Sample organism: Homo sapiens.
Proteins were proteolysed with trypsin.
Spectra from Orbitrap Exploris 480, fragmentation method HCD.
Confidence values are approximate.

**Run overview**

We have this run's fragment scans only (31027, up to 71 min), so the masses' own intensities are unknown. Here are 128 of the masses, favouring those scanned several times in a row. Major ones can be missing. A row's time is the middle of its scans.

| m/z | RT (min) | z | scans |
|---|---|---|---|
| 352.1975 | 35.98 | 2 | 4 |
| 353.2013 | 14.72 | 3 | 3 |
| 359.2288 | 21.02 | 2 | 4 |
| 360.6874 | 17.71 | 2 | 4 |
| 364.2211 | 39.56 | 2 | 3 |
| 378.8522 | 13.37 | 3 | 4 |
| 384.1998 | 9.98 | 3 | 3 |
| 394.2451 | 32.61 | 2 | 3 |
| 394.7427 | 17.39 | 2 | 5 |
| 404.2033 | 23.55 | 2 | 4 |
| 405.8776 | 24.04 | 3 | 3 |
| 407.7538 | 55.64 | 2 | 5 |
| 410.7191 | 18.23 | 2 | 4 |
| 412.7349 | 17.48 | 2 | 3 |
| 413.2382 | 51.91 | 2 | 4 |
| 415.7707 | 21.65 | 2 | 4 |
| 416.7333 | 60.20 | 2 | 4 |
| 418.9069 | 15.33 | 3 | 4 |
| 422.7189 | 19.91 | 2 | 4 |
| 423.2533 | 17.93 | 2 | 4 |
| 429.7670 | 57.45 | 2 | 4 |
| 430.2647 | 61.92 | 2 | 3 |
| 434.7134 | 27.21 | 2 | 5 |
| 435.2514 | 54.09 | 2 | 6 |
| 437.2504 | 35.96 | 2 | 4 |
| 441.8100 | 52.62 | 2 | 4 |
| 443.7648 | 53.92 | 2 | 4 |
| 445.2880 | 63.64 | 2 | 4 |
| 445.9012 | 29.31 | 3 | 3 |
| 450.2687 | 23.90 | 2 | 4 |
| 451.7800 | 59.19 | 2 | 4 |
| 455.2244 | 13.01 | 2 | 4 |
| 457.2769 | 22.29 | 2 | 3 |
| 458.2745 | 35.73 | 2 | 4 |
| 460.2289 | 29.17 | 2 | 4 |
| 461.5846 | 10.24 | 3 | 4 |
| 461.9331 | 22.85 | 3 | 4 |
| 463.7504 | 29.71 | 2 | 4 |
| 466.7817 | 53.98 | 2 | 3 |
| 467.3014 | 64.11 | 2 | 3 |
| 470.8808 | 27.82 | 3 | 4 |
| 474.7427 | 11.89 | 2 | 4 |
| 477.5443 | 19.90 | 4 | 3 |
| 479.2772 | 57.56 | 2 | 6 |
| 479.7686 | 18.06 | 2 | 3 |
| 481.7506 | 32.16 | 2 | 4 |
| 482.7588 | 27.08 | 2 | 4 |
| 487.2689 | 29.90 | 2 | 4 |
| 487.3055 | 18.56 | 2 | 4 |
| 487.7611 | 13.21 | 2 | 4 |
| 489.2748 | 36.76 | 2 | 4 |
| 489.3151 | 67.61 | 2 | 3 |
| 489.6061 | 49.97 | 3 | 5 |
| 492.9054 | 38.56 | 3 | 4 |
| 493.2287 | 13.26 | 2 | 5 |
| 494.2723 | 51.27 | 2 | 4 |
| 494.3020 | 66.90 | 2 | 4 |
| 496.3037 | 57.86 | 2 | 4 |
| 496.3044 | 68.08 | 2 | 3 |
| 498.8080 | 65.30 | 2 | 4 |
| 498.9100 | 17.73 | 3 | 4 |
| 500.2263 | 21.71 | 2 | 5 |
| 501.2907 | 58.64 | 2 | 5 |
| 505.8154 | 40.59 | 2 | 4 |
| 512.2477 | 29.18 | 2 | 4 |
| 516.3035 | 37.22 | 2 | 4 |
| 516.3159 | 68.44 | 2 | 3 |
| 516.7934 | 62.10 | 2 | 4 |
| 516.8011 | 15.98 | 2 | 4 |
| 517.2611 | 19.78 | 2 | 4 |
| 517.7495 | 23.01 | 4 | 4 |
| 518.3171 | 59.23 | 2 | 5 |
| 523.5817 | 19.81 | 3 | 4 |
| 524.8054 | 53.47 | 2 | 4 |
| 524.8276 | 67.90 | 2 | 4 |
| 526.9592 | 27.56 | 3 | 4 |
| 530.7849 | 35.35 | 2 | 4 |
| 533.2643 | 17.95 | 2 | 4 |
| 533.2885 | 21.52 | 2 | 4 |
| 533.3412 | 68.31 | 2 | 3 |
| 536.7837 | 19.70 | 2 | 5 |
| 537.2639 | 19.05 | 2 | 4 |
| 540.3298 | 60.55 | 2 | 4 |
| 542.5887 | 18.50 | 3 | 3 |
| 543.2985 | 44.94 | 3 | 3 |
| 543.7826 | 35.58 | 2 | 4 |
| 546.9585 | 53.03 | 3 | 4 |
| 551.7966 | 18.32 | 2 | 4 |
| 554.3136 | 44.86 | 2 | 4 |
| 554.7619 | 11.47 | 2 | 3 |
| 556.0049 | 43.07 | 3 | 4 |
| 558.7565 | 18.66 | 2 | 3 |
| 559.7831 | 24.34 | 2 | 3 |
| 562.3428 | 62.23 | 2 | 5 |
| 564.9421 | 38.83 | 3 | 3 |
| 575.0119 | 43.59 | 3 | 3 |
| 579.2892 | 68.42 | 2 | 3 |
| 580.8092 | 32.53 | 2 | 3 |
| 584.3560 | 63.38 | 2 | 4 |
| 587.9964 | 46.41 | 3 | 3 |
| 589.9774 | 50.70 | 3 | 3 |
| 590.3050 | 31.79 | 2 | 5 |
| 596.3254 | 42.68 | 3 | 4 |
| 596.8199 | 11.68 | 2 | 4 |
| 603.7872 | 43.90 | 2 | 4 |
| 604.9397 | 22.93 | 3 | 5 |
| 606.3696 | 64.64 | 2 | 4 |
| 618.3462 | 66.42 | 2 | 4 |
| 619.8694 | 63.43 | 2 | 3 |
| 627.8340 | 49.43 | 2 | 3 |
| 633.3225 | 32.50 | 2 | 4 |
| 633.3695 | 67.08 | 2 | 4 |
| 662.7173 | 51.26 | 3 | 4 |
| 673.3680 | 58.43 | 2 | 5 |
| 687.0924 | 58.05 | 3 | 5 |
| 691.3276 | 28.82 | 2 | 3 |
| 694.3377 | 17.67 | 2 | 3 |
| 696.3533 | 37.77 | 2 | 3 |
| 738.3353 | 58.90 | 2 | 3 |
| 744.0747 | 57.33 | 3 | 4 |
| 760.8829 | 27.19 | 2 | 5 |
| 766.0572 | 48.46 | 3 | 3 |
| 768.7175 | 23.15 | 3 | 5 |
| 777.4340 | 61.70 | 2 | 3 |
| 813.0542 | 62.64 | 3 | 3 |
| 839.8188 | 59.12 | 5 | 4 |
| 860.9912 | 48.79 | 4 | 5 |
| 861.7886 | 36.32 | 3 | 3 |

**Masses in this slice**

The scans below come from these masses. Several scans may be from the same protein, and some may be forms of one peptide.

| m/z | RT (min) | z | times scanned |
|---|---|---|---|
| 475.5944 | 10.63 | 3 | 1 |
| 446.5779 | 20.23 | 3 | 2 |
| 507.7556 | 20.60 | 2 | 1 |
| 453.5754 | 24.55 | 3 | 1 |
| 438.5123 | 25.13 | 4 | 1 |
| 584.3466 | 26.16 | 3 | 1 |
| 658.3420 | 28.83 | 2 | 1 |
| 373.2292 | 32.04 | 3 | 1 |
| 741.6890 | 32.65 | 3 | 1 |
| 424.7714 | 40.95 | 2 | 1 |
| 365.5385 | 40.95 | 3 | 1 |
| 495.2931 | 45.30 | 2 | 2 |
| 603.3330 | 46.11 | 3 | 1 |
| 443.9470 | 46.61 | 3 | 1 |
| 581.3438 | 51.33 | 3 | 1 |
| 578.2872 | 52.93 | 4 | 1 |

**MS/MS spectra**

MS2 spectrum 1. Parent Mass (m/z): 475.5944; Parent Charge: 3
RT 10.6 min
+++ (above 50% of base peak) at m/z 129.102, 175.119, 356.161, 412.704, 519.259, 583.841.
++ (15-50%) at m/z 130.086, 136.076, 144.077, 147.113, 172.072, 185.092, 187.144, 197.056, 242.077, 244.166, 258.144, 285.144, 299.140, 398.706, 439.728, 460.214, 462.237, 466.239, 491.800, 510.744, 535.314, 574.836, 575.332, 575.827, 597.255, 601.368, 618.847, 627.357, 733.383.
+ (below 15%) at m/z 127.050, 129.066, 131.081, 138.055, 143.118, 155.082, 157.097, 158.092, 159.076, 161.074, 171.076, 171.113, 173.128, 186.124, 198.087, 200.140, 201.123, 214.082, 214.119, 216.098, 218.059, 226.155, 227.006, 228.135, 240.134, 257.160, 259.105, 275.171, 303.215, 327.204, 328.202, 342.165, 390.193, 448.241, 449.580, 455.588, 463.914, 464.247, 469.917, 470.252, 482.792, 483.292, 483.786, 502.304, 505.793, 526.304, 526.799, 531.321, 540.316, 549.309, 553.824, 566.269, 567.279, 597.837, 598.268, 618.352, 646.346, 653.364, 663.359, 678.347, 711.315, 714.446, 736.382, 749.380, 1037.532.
Candidate sequences:
1. SRSEHNLVNIQK, probability 0.90
Source protein: SAGA-associated factor 29 (SGF29, Q96ES7)
Fragment matches: y(1)-H2O 129.102, y(1)-NH3 130.086, y(1) 147.113, y(2)-H2O 257.160, y(2)-NH3 258.144, y(2) 275.171, b(5)²⁺ 299.140, internal-NLV 327.204, b(6)²⁺ 356.161, b(7)²⁺ 412.704, b(4) 460.214, b(8)²⁺ 462.237, p-NH3³⁺ 469.917, p-NH3³⁺ M+1 470.252, b(9)-NH3²⁺ 510.744, b(9)²⁺ 519.259, y(5) 601.368, b(6) 711.315, y(6) 714.446

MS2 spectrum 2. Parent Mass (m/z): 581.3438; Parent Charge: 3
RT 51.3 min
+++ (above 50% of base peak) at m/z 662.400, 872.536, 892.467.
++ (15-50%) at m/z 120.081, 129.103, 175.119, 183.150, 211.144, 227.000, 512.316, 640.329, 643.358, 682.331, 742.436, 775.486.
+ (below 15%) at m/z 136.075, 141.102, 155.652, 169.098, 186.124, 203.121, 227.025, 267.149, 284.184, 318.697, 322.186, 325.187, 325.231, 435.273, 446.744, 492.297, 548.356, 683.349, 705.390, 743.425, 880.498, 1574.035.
Candidate sequences:
1. [Carbamidomethyl]-VQKVMVQPINLIFR, probability 0.65
2. VQK[Carbamidomethyl]VMVQPINLIFR, probability 0.10
Same sequence; the site is what is uncertain.
Source protein: Small nuclear ribonucleoprotein E (SNRPE, P62304), if the peptide is right
Fragment matches (top candidate): immonium F 120.081, a(1) 129.103, y(1) 175.119, internal-PI-CO 183.150, internal-PI 211.144, b(2)-H2O 267.149, y(2) 322.186, internal-VQP 325.187, y(3) 435.273, b(4) 512.316, y(4) 548.356, b(5) 643.358, y(5) 662.400, b(6) 742.436, y(6) 775.486, y(7) 872.536

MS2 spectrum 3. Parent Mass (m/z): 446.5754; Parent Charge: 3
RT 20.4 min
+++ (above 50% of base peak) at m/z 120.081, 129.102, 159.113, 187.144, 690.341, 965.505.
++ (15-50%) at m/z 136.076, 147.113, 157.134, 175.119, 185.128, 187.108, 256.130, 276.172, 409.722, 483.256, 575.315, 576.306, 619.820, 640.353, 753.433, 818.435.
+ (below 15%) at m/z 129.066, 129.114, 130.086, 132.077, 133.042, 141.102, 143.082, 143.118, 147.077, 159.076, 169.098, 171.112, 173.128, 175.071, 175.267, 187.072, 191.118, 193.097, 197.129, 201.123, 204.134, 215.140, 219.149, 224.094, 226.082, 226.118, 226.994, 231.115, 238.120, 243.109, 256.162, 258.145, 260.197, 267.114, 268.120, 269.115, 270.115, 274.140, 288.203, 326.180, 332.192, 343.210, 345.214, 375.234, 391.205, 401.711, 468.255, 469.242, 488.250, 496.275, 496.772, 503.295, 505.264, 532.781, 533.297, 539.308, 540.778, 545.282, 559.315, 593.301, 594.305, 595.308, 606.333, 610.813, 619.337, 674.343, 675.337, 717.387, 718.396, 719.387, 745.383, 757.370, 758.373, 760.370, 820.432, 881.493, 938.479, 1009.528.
Candidate sequences:
1. VSSVFKDEATVR, probability 0.99
Source protein: Ran GTPase-activating protein 1 (RANGAP1, P46060)
Fragment matches: immonium F 120.081, immonium R 129.114, internal-SS-CO 147.077, a(2) 159.113, b(2)-H2O 169.098, internal-TV-CO 173.128, internal-SS 175.071, y(1) 175.119, b(2) 187.108, internal-TV 201.123, b(3)-H2O 256.130, b(3) 274.140, internal-FK 276.172, y(3) 375.234, y(7)²⁺ 409.722, y(8)²⁺ 483.256, y(5) 575.315, y(10)²⁺ 576.306, y(11)-H2O²⁺ 610.813, y(11)²⁺ 619.820, y(6) 690.341, b(7)-H2O 745.383, y(7) 818.435, y(8) 965.505
Probably co-isolated: TLNQQLTNHIR, 3+, precursor 446.58. Ions: b(2) 215.140, y(2) 288.203, y(4) 539.308, y(5) 640.353, y(6) 753.433, y(7) 881.493

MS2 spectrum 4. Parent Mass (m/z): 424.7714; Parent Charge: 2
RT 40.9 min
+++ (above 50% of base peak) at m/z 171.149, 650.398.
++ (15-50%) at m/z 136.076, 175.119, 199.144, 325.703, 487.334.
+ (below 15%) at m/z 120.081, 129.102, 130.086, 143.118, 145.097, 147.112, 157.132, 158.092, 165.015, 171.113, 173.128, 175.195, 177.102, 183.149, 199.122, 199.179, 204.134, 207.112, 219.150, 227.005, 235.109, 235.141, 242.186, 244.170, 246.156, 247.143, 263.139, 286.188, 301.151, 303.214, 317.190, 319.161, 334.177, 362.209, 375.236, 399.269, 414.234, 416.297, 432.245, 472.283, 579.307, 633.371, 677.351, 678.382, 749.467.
Candidate sequences:
1. VVYALKR, probability 0.99
Source protein: Histone H4 (H4C1, P62805)
Fragment matches: immonium Y 136.076, y(1)-NH3 158.092, a(2) 171.149, y(1) 175.119, b(2) 199.144, internal-YA-CO 207.112, internal-YA 235.109, internal-LK 242.186, y(4)²⁺ 244.170, internal-VY 263.139, y(2)-NH3 286.188, y(2) 303.214, y(5)-NH3²⁺ 317.190, y(5)²⁺ 325.703, internal-VYA 334.177, b(3) 362.209, y(6)²⁺ 375.236, y(3)-NH3 399.269, y(3) 416.297, y(4) 487.334, y(5)-NH3 633.371, y(5) 650.398, y(6) 749.467

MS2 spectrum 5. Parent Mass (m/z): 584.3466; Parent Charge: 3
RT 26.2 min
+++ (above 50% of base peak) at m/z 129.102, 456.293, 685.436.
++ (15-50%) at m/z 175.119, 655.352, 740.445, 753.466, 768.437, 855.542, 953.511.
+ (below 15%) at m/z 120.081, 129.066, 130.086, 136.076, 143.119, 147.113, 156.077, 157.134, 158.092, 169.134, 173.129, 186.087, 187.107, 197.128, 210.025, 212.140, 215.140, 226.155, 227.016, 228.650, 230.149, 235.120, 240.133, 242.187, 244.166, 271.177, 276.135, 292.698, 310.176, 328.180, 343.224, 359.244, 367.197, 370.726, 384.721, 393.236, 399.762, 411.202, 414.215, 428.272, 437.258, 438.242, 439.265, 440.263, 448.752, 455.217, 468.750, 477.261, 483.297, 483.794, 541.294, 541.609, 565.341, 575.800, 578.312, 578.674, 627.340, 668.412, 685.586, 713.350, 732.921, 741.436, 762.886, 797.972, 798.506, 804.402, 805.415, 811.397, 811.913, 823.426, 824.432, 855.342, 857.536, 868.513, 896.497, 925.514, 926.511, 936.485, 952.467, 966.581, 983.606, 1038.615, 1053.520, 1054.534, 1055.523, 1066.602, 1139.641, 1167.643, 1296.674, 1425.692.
Candidate sequences:
1. [Carbamidomethyl]-VLRDNIQGITKPAIR, probability 0.85
Source protein: Histone H4 (H4C1, P62805)
Fragment matches: a(1) 129.102, y(1)-NH3 158.092, y(1) 175.119, internal-QG 186.087, internal-IT-H2O 197.128, internal-TK-H2O 212.140, internal-IT 215.140, internal-KP 226.155, y(4)²⁺ 228.650, internal-TK 230.149, a(2) 242.187, y(2)-NH3 271.177, y(5)²⁺ 292.698, b(5)²⁺ 328.180, y(6)²⁺ 343.224, y(3) 359.244, b(6)²⁺ 384.721, y(7)²⁺ 399.762, y(8)²⁺ 428.272, y(4)-NH3 439.265, b(7)²⁺ 448.752, y(4) 456.293, b(8)-NH3²⁺ 468.750, b(8)²⁺ 477.261, y(9)-H2O²⁺ 483.297, y(9)-NH3²⁺ 483.794, p-NH3³⁺ 578.674, b(5) 655.352, y(6)-NH3 668.412, y(6) 685.436, y(13)-NH3²⁺ 732.921, a(6) 740.445, y(13)²⁺ 741.436, b(6) 768.437, y(14)²⁺ 797.972, y(8) 855.542, b(7) 896.497, b(8)-NH3 936.485, b(8) 953.511, y(9)-NH3 966.581, y(9) 983.606, b(9) 1066.602, b(10) 1167.643

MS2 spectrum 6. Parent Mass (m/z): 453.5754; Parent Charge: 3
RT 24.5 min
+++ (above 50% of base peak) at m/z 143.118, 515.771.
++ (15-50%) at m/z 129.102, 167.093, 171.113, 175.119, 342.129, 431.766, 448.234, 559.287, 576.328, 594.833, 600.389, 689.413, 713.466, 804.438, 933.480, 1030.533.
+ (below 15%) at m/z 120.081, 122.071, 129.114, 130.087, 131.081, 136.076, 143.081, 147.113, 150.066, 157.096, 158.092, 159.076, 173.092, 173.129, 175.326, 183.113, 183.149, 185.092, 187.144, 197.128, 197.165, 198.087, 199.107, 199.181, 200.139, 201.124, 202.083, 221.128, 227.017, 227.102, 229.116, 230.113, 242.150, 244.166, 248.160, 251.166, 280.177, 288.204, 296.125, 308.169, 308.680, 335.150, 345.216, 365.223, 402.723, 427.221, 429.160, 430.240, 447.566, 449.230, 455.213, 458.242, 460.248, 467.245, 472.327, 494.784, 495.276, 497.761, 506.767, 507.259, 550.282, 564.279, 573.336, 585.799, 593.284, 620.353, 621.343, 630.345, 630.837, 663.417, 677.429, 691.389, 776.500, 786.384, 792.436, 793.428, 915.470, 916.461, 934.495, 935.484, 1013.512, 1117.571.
Candidate sequences:
1. VAASPEDIKLC[Carbamidomethyl]R, probability 0.99
Source protein: Small ribosomal subunit protein mS27 (MRPS27, Q92552)
Fragment matches: immonium R 129.114, internal-AS-CO 131.081, internal-AA 143.081, a(2) 143.118, internal-SP-CO 157.096, y(1)-NH3 158.092, internal-AS 159.076, b(2) 171.113, y(1) 175.119, internal-SP 185.092, internal-PE-CO 199.107, internal-DI-CO 201.124, internal-PE 227.102, internal-DI 229.116, internal-AAS 230.113, b(3) 242.150, y(2) 335.150, internal-PED 342.129, y(6)²⁺ 402.723, internal-SPED 429.160, y(3) 448.234, internal-PEDI 455.213, y(7)-H2O²⁺ 458.242, y(7)²⁺ 467.245, y(8)-H2O²⁺ 506.767, y(8)-NH3²⁺ 507.259, y(8)²⁺ 515.771, y(9)-H2O²⁺ 550.282, y(9)²⁺ 559.287, y(4) 576.328, y(10)-H2O²⁺ 585.799, y(5) 689.413, y(6) 804.438, y(7)-H2O 915.470, y(7)-NH3 916.461, y(7) 933.480, y(8)-NH3 1013.512, y(8) 1030.533, y(9) 1117.571

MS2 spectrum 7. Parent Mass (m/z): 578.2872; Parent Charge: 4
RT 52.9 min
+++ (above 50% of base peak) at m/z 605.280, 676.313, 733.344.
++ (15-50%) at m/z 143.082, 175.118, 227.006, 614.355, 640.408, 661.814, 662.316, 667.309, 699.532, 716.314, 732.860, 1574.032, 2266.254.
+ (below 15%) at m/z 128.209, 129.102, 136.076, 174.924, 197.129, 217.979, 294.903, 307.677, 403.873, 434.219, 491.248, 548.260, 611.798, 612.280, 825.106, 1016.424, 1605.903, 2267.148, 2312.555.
Candidate sequences:
1. AATDDDLHRINELIQGNMQR, probability 0.90
Source protein: Histone deacetylase complex subunit SAP130 (SAP130, Q9H0E3)
Fragment matches: b(2) 143.082, y(1) 175.118, y(3) 434.219, y(4) 548.260, y(5) 605.280, b(11)²⁺ 611.798, b(12)-H2O²⁺ 667.309, b(12)²⁺ 676.313, y(6)-NH3 716.314, b(13)²⁺ 732.860, y(6) 733.344

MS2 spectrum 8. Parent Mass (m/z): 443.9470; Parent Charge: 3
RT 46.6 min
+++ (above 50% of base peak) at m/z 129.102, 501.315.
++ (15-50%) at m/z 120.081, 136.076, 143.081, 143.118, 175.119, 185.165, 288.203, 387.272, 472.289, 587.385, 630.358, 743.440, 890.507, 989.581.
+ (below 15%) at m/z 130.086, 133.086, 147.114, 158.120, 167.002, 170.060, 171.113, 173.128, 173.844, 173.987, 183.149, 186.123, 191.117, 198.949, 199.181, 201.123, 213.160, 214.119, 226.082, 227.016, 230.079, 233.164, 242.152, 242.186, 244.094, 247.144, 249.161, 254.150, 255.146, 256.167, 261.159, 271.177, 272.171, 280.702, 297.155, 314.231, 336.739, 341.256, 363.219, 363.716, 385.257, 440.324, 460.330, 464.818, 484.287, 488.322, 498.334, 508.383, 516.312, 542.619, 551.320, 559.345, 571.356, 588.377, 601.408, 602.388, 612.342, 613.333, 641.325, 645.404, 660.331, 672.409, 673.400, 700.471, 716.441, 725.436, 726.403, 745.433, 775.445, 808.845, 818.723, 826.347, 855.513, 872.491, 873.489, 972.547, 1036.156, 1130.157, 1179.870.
Candidate sequences:
1. VLKVFLENVIR, probability 0.99
Source protein: Histone H4 (H4C1, P62805)
Fragment matches: immonium F 120.081, y(1) 175.119, a(2) 185.165, internal-NV-CO 186.123, b(2) 213.160, internal-NV 214.119, internal-EN-H2O 226.082, internal-FL-CO 233.164, internal-LK 242.186, internal-EN 244.094, internal-VF 247.144, internal-FL 261.159, y(2)-NH3 271.177, y(2) 288.203, b(3) 341.256, y(6)-H2O²⁺ 363.219, y(6)-NH3²⁺ 363.716, y(3) 387.272, b(4) 440.324, b(8)²⁺ 472.289, y(4)-NH3 484.287, internal-LKVF 488.322, y(4) 501.315, y(9)²⁺ 559.345, b(5) 587.385, y(5)-H2O 612.342, y(5)-NH3 613.333, y(5) 630.358, b(6) 700.471, y(6)-H2O 725.436, y(6) 743.440, y(7)-H2O 872.491, y(7)-NH3 873.489, y(7) 890.507, y(8)-NH3 972.547, y(8) 989.581

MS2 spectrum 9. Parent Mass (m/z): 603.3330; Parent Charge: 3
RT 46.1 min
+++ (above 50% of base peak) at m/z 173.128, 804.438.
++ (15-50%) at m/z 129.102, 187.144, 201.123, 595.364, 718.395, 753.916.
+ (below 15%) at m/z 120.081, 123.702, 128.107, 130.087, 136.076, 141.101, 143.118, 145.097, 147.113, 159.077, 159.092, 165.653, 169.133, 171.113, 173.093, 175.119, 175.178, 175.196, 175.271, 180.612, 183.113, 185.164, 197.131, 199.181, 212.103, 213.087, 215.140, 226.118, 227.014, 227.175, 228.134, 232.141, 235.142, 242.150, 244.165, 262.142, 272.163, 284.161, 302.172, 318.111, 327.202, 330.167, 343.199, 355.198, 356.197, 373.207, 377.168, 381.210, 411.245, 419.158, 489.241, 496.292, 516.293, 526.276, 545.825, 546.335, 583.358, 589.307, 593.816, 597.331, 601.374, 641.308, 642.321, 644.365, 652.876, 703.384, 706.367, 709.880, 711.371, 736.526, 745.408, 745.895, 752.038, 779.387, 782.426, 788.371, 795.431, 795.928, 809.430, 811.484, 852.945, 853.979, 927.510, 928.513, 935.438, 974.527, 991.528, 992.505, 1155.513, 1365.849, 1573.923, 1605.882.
Candidate sequences:
1. TVTAMDVVYALKRQGR, probability 0.99
Source protein: Histone H4 (H4C1, P62805)
Fragment matches: immonium Y 136.076, internal-TA-CO 145.097, internal-TA 173.093, a(2) 173.128, y(1) 175.119, b(2)-H2O 183.113, b(2) 201.123, y(2) 232.141, internal-VTA 272.163, b(3)-H2O 284.161, b(3) 302.172, internal-AMD 318.111, b(4)-H2O 355.198, b(4) 373.207, internal-TAMD 419.158, y(8)²⁺ 496.292, y(4) 516.293, y(9)²⁺ 545.825, y(10)²⁺ 595.364, p-H2O³⁺ 597.331, y(11)-NH3²⁺ 644.365, y(11)²⁺ 652.876, y(12)-NH3²⁺ 709.880, y(12)²⁺ 718.395, y(13)-NH3²⁺ 745.408, y(13)²⁺ 753.916, y(14)-H2O²⁺ 795.431, y(14)-NH3²⁺ 795.928, y(14)²⁺ 804.438, y(7)-NH3 811.484, y(15)²⁺ 853.979

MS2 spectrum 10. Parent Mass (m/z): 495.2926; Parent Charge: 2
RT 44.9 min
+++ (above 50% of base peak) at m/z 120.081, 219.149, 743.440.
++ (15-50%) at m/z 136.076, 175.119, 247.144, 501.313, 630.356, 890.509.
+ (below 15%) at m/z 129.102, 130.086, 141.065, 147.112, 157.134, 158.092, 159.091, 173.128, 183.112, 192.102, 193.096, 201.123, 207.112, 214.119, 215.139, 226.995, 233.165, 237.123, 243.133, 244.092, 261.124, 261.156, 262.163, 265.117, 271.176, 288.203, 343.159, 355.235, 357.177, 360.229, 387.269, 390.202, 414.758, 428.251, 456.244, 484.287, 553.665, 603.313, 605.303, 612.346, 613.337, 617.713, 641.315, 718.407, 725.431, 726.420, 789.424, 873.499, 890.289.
Relative to scan 8, the neutral mass is about 340.25 Da lighter. Shared peaks include scan 8's y(1), y(2), y(3), y(4), y(5), y(6) and y(7). Moved by the same mass: that scan's b(5) to 247.144 (b(2) here), b(6) to 360.229 (b(3) here).
Candidate sequences:
1. VFLENVIR, probability 0.99
Source protein: Histone H4 (H4C1, P62805)
Fragment matches: immonium F 120.081, y(1)-NH3 158.092, y(1) 175.119, internal-NV 214.119, internal-LE-CO 215.139, a(2) 219.149, internal-LE 243.133, internal-EN 244.092, b(2) 247.144, y(2)-NH3 271.176, y(2) 288.203, internal-ENV 343.159, internal-LEN 357.177, b(3) 360.229, y(3) 387.269, internal-FLE 390.202, internal-LENV 456.244, y(4)-NH3 484.287, y(4) 501.313, b(5) 603.313, y(5)-H2O 612.346, y(5) 630.356, y(6)-H2O 725.431, y(6)-NH3 726.420, y(6) 743.440, y(7) 890.509

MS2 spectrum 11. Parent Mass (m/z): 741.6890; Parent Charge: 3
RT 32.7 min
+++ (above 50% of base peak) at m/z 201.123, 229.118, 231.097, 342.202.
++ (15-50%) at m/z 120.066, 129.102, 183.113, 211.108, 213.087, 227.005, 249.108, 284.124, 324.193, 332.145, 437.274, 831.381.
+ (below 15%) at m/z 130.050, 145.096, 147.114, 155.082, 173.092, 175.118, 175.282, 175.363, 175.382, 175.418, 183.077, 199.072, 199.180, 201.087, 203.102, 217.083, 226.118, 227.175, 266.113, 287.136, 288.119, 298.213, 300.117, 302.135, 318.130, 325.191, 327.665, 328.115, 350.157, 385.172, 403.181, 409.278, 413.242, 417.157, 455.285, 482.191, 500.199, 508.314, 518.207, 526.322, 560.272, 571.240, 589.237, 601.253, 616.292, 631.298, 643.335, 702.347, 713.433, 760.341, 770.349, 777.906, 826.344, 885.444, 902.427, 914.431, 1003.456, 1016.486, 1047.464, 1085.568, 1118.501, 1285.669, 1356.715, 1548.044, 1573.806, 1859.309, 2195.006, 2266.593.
Candidate sequences:
1. EVLLASQKTDAEATDTEATET, probability 0.99
Source protein: Small ribosomal subunit protein bS16m (MRPS16, Q9Y3D3)
Fragment matches: y(1) 120.066, internal-AT-CO 145.096, internal-AT-H2O 155.082, internal-AT 173.092, internal-AE-H2O 183.077, internal-TD-H2O 199.072, internal-LL-CO 199.180, internal-AE 201.087, a(2) 201.123, b(2)-H2O 211.108, internal-TD 217.083, internal-LL 227.175, b(2) 229.118, y(2)-H2O 231.097, y(2) 249.108, internal-EAT-H2O 284.124, internal-ASQ 287.136, internal-TDA 288.119, internal-LLA 298.213, internal-TDT-H2O 300.117, internal-EAT 302.135, internal-TDT 318.130, b(3)-H2O 324.193, y(3)-H2O 332.145, b(3) 342.202, y(3) 350.157, y(4)-H2O 403.181, b(4)-H2O 437.274, b(4) 455.285, b(5)-H2O 508.314, b(5) 526.322, b(12)²⁺ 643.335, b(10) 1085.568, b(12) 1285.669, b(13) 1356.715

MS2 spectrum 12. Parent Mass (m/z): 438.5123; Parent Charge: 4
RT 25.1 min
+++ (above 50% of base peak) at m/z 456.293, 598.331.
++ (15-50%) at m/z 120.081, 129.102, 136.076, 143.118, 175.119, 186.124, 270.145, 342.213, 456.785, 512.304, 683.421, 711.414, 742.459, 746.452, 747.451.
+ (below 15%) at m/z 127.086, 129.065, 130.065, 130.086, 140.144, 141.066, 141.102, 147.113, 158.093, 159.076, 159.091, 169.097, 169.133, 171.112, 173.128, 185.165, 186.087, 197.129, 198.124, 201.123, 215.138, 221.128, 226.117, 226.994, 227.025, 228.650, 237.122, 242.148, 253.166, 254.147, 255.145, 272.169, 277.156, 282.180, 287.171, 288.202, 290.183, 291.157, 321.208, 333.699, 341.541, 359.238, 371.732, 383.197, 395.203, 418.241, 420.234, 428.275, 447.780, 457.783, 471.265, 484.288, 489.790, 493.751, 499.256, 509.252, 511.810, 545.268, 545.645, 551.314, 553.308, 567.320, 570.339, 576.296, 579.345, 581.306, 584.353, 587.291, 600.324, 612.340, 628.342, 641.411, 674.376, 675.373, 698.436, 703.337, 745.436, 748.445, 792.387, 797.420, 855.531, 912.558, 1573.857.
The same neutral mass as scan 5, in a different charge state. A modification may sit on another residue here, which would move the fragments between the two sites. Shared peaks include that scan's y(1), y(3), y(4) and y(4)²⁺.
Candidate sequences:
1. VLRDNIQGITK[Carbamidomethyl]PAIR, probability 0.90
Source protein: Histone H4 (H4C1, P62805)
Fragment matches: internal-PA-CO 141.102, internal-GI-CO 143.118, y(1)-NH3 158.093, internal-PA 169.097, internal-GI 171.112, y(1) 175.119, a(2) 185.165, internal-QG 186.087, internal-IT-H2O 197.129, internal-IT 215.138, y(4)²⁺ 228.650, internal-IQ 242.148, internal-PAI 282.180, internal-TK[Carbamidomethyl] 287.171, y(2) 288.202, b(5)-NH3²⁺ 291.157, y(5)²⁺ 321.208, y(3)-NH3 342.213, y(3) 359.238, y(6)²⁺ 371.732, y(7)²⁺ 428.275, y(8)-H2O²⁺ 447.780, y(4) 456.293, y(8)²⁺ 456.785, b(4) 484.288, y(9)-H2O²⁺ 511.810, y(9)-NH3²⁺ 512.304, a(5) 570.339, b(5)-NH3 581.306, b(5) 598.331, y(5) 641.411, a(6) 683.421, b(6) 711.414, y(6) 742.459, y(8) 912.558

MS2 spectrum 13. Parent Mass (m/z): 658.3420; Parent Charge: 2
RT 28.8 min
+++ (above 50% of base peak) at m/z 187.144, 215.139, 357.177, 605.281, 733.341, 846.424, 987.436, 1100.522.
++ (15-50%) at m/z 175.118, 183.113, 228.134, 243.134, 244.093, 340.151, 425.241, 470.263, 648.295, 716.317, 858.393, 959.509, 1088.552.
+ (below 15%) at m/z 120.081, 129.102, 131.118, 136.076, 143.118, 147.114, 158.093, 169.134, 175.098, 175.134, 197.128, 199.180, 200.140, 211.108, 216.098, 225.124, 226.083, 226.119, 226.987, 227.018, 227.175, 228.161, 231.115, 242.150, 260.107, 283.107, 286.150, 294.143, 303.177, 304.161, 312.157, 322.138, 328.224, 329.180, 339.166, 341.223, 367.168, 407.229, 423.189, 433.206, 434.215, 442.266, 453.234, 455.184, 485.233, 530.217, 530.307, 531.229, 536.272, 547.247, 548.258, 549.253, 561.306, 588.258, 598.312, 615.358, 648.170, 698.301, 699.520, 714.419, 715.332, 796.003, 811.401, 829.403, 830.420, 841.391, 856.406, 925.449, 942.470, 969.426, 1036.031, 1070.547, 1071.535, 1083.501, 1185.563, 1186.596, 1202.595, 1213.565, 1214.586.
Relative to scan 7, this peptide measures about 994.45 Da lighter. Recurring here: scan 7's y(1), y(3), y(4), y(5) and y(6).
Candidate sequences:
1. INELIQGNMQR, probability 0.99
Source protein: Histone deacetylase complex subunit SAP130 (SAP130, Q9H0E3)
Fragment matches: y(1)-NH3 158.093, y(1) 175.118, internal-LI-CO 199.180, a(2) 200.140, b(2)-NH3 211.108, internal-EL-CO 215.139, internal-NE-CO 216.098, internal-EL-H2O 225.124, internal-NE-H2O 226.083, internal-LI 227.175, b(2) 228.134, internal-IQ 242.150, internal-EL 243.134, internal-NE 244.093, internal-MQ 260.107, y(2)-NH3 286.150, y(2) 303.177, a(3) 329.180, b(3)-H2O 339.166, b(3)-NH3 340.151, b(3) 357.177, y(3) 434.215, a(4) 442.266, b(4)-NH3 453.234, b(4) 470.263, y(4)-NH3 531.229, y(4) 548.258, y(5)-NH3 588.258, y(5) 605.281, y(6)-NH3 716.317, y(6) 733.341, y(7)-NH3 829.403, y(7) 846.424, y(8) 959.509, y(9)-H2O 1070.547, y(9) 1088.552, y(10)-NH3 1185.563, y(10) 1202.595

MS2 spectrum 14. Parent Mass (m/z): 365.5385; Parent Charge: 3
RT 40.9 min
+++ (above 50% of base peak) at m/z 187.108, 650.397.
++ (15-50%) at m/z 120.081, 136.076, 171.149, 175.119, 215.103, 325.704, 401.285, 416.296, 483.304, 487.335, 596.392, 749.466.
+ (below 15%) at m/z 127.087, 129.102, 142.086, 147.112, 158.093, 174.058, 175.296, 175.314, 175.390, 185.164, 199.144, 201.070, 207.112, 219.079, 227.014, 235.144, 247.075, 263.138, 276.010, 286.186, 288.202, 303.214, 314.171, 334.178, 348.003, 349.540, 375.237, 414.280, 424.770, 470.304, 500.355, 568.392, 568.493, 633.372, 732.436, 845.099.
Relative to scan 4, the neutral mass is about 246.07 Da heavier. Recurring here: scan 4's y(1), y(2), y(3), y(4), y(5), y(5)²⁺, y(6) and y(6)²⁺.
Candidate sequences:
1. MDVVYALKR, probability 0.99
Source protein: Histone H4 (H4C1, P62805)
Fragment matches: immonium Y 136.076, y(1)-NH3 158.093, internal-VV-CO 171.149, y(1) 175.119, internal-DV-CO 187.108, internal-VV 199.144, internal-DV 215.103, a(2) 219.079, internal-VY-CO 235.144, b(2) 247.075, internal-VY 263.138, y(2)-NH3 286.186, y(2) 303.214, internal-DVV 314.171, y(5)²⁺ 325.704, internal-VYA 334.178, y(6)²⁺ 375.237, y(3) 416.296, y(7)²⁺ 424.770, y(4)-NH3 470.304, y(4) 487.335, y(5)-NH3 633.372, y(5) 650.397, y(6)-NH3 732.436, y(6) 749.466

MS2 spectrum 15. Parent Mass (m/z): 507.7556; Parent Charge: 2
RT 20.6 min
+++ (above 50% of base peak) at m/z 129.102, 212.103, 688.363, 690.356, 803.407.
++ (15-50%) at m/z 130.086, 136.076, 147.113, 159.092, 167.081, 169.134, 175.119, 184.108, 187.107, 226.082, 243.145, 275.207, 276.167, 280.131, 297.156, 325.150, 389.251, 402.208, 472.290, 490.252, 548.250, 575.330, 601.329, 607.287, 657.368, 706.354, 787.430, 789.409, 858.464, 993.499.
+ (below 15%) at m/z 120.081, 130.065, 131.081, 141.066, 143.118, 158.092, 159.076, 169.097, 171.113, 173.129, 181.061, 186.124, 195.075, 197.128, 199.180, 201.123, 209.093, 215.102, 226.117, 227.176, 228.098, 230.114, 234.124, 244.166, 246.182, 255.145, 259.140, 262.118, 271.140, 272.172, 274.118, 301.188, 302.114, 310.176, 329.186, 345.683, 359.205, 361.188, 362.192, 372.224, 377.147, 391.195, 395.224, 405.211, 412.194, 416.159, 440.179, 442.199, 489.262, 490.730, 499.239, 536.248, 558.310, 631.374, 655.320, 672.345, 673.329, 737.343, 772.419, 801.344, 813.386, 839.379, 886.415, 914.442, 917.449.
Candidate sequences:
1. PNPVAMETR, probability 0.99
Source protein: Histone deacetylase complex subunit SAP130 (SAP130, Q9H0E3)
Fragment matches: y(1)-NH3 158.092, y(1) 175.119, a(2) 184.108, b(2)-NH3 195.075, b(2) 212.103, y(2)-NH3 259.140, y(2) 276.167, b(4)-NH3 391.195, y(7)²⁺ 402.208, y(3) 405.211, p-NH3²⁺ 499.239, y(4) 536.248, y(5) 607.287, y(6) 706.354, y(7) 803.407, y(8) 917.449

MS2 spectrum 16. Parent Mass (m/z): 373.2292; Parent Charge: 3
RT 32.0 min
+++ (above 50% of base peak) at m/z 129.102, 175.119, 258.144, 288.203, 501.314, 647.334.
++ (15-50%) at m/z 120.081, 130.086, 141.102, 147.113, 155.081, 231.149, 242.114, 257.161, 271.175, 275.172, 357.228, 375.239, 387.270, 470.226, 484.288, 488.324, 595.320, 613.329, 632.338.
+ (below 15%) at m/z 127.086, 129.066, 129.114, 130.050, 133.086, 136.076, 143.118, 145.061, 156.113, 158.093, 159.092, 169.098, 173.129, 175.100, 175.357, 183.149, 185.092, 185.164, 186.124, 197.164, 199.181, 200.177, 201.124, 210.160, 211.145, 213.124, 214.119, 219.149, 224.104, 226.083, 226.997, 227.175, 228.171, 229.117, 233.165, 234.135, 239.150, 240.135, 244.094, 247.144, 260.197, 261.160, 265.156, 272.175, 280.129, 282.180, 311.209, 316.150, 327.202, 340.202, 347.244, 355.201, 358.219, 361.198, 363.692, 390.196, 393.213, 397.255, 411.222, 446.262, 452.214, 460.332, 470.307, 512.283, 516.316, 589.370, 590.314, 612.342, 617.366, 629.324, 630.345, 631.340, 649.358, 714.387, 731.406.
Compared with scan 10, the neutral mass is about 128.10 Da heavier. The peaks in common include scan 10's y(1), y(2), y(3) and y(4). Shifted by that mass: that scan's b(2) to 375.239 (b(3) here), b(3) to 488.324 (b(4) here), b(5) to 731.406 (b(6) here).
Candidate sequences:
1. KVFLENVIR, probability 0.99
Source protein: Histone H4 (H4C1, P62805)
Fragment matches: immonium F 120.081, immonium R 129.114, y(1)-NH3 158.093, y(1) 175.119, a(2) 200.177, b(2)-H2O 210.160, b(2)-NH3 211.145, b(2) 228.171, y(2)-NH3 271.175, y(2) 288.203, internal-NVI 327.202, a(3) 347.244, b(3)-H2O 357.228, b(3) 375.239, y(3) 387.270, a(4) 460.332, y(4)-NH3 484.288, b(4) 488.324, y(4) 501.314, a(5) 589.370, y(5)-H2O 612.342, y(5)-NH3 613.329, b(5) 617.366, b(6)-NH3 714.387, b(6) 731.406

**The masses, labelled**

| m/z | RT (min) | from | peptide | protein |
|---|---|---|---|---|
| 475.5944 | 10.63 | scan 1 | SRSEHNLVNIQK | SGF29 |
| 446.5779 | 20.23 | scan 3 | VSSVFKDEATVR | RANGAP1 |
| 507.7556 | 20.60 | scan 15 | PNPVAMETR | SAP130 |
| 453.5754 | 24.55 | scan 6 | VAASPEDIKLC[Carbamidomethyl]R | MRPS27 |
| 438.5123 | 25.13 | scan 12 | VLRDNIQGITK[Carbamidomethyl]PAIR | H4C1 |
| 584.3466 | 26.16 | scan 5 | [Carbamidomethyl]-VLRDNIQGITKPAIR | H4C1 |
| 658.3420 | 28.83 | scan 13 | INELIQGNMQR | SAP130 |
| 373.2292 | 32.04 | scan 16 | KVFLENVIR | H4C1 |
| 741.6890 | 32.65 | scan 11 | EVLLASQKTDAEATDTEATET | MRPS16 |
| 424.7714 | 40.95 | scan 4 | VVYALKR | H4C1 |
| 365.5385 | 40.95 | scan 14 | MDVVYALKR | H4C1 |
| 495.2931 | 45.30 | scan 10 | VFLENVIR | H4C1 |
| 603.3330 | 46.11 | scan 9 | TVTAMDVVYALKRQGR | H4C1 |
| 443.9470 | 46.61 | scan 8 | VLKVFLENVIR | H4C1 |
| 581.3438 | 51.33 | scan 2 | [Carbamidomethyl]-VQKVMVQPINLIFR (uncertain) | SNRPE, if the peptide is right |
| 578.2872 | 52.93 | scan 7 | AATDDDLHRINELIQGNMQR | SAP130 |

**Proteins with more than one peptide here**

- Scans 4, 5, 8, 9, 10, 12, 14 and 16: 7 peptides of Histone H4 (H4C1, P62805). These scans cover residues 22-36, 58-68 and 81-96 of its 103 residues.
- Scans 7, 13 and 15: 3 peptides of Histone deacetylase complex subunit SAP130 (SAP130, Q9H0E3). These scans cover residues 466-474 and 982-1001 of its 1048 residues.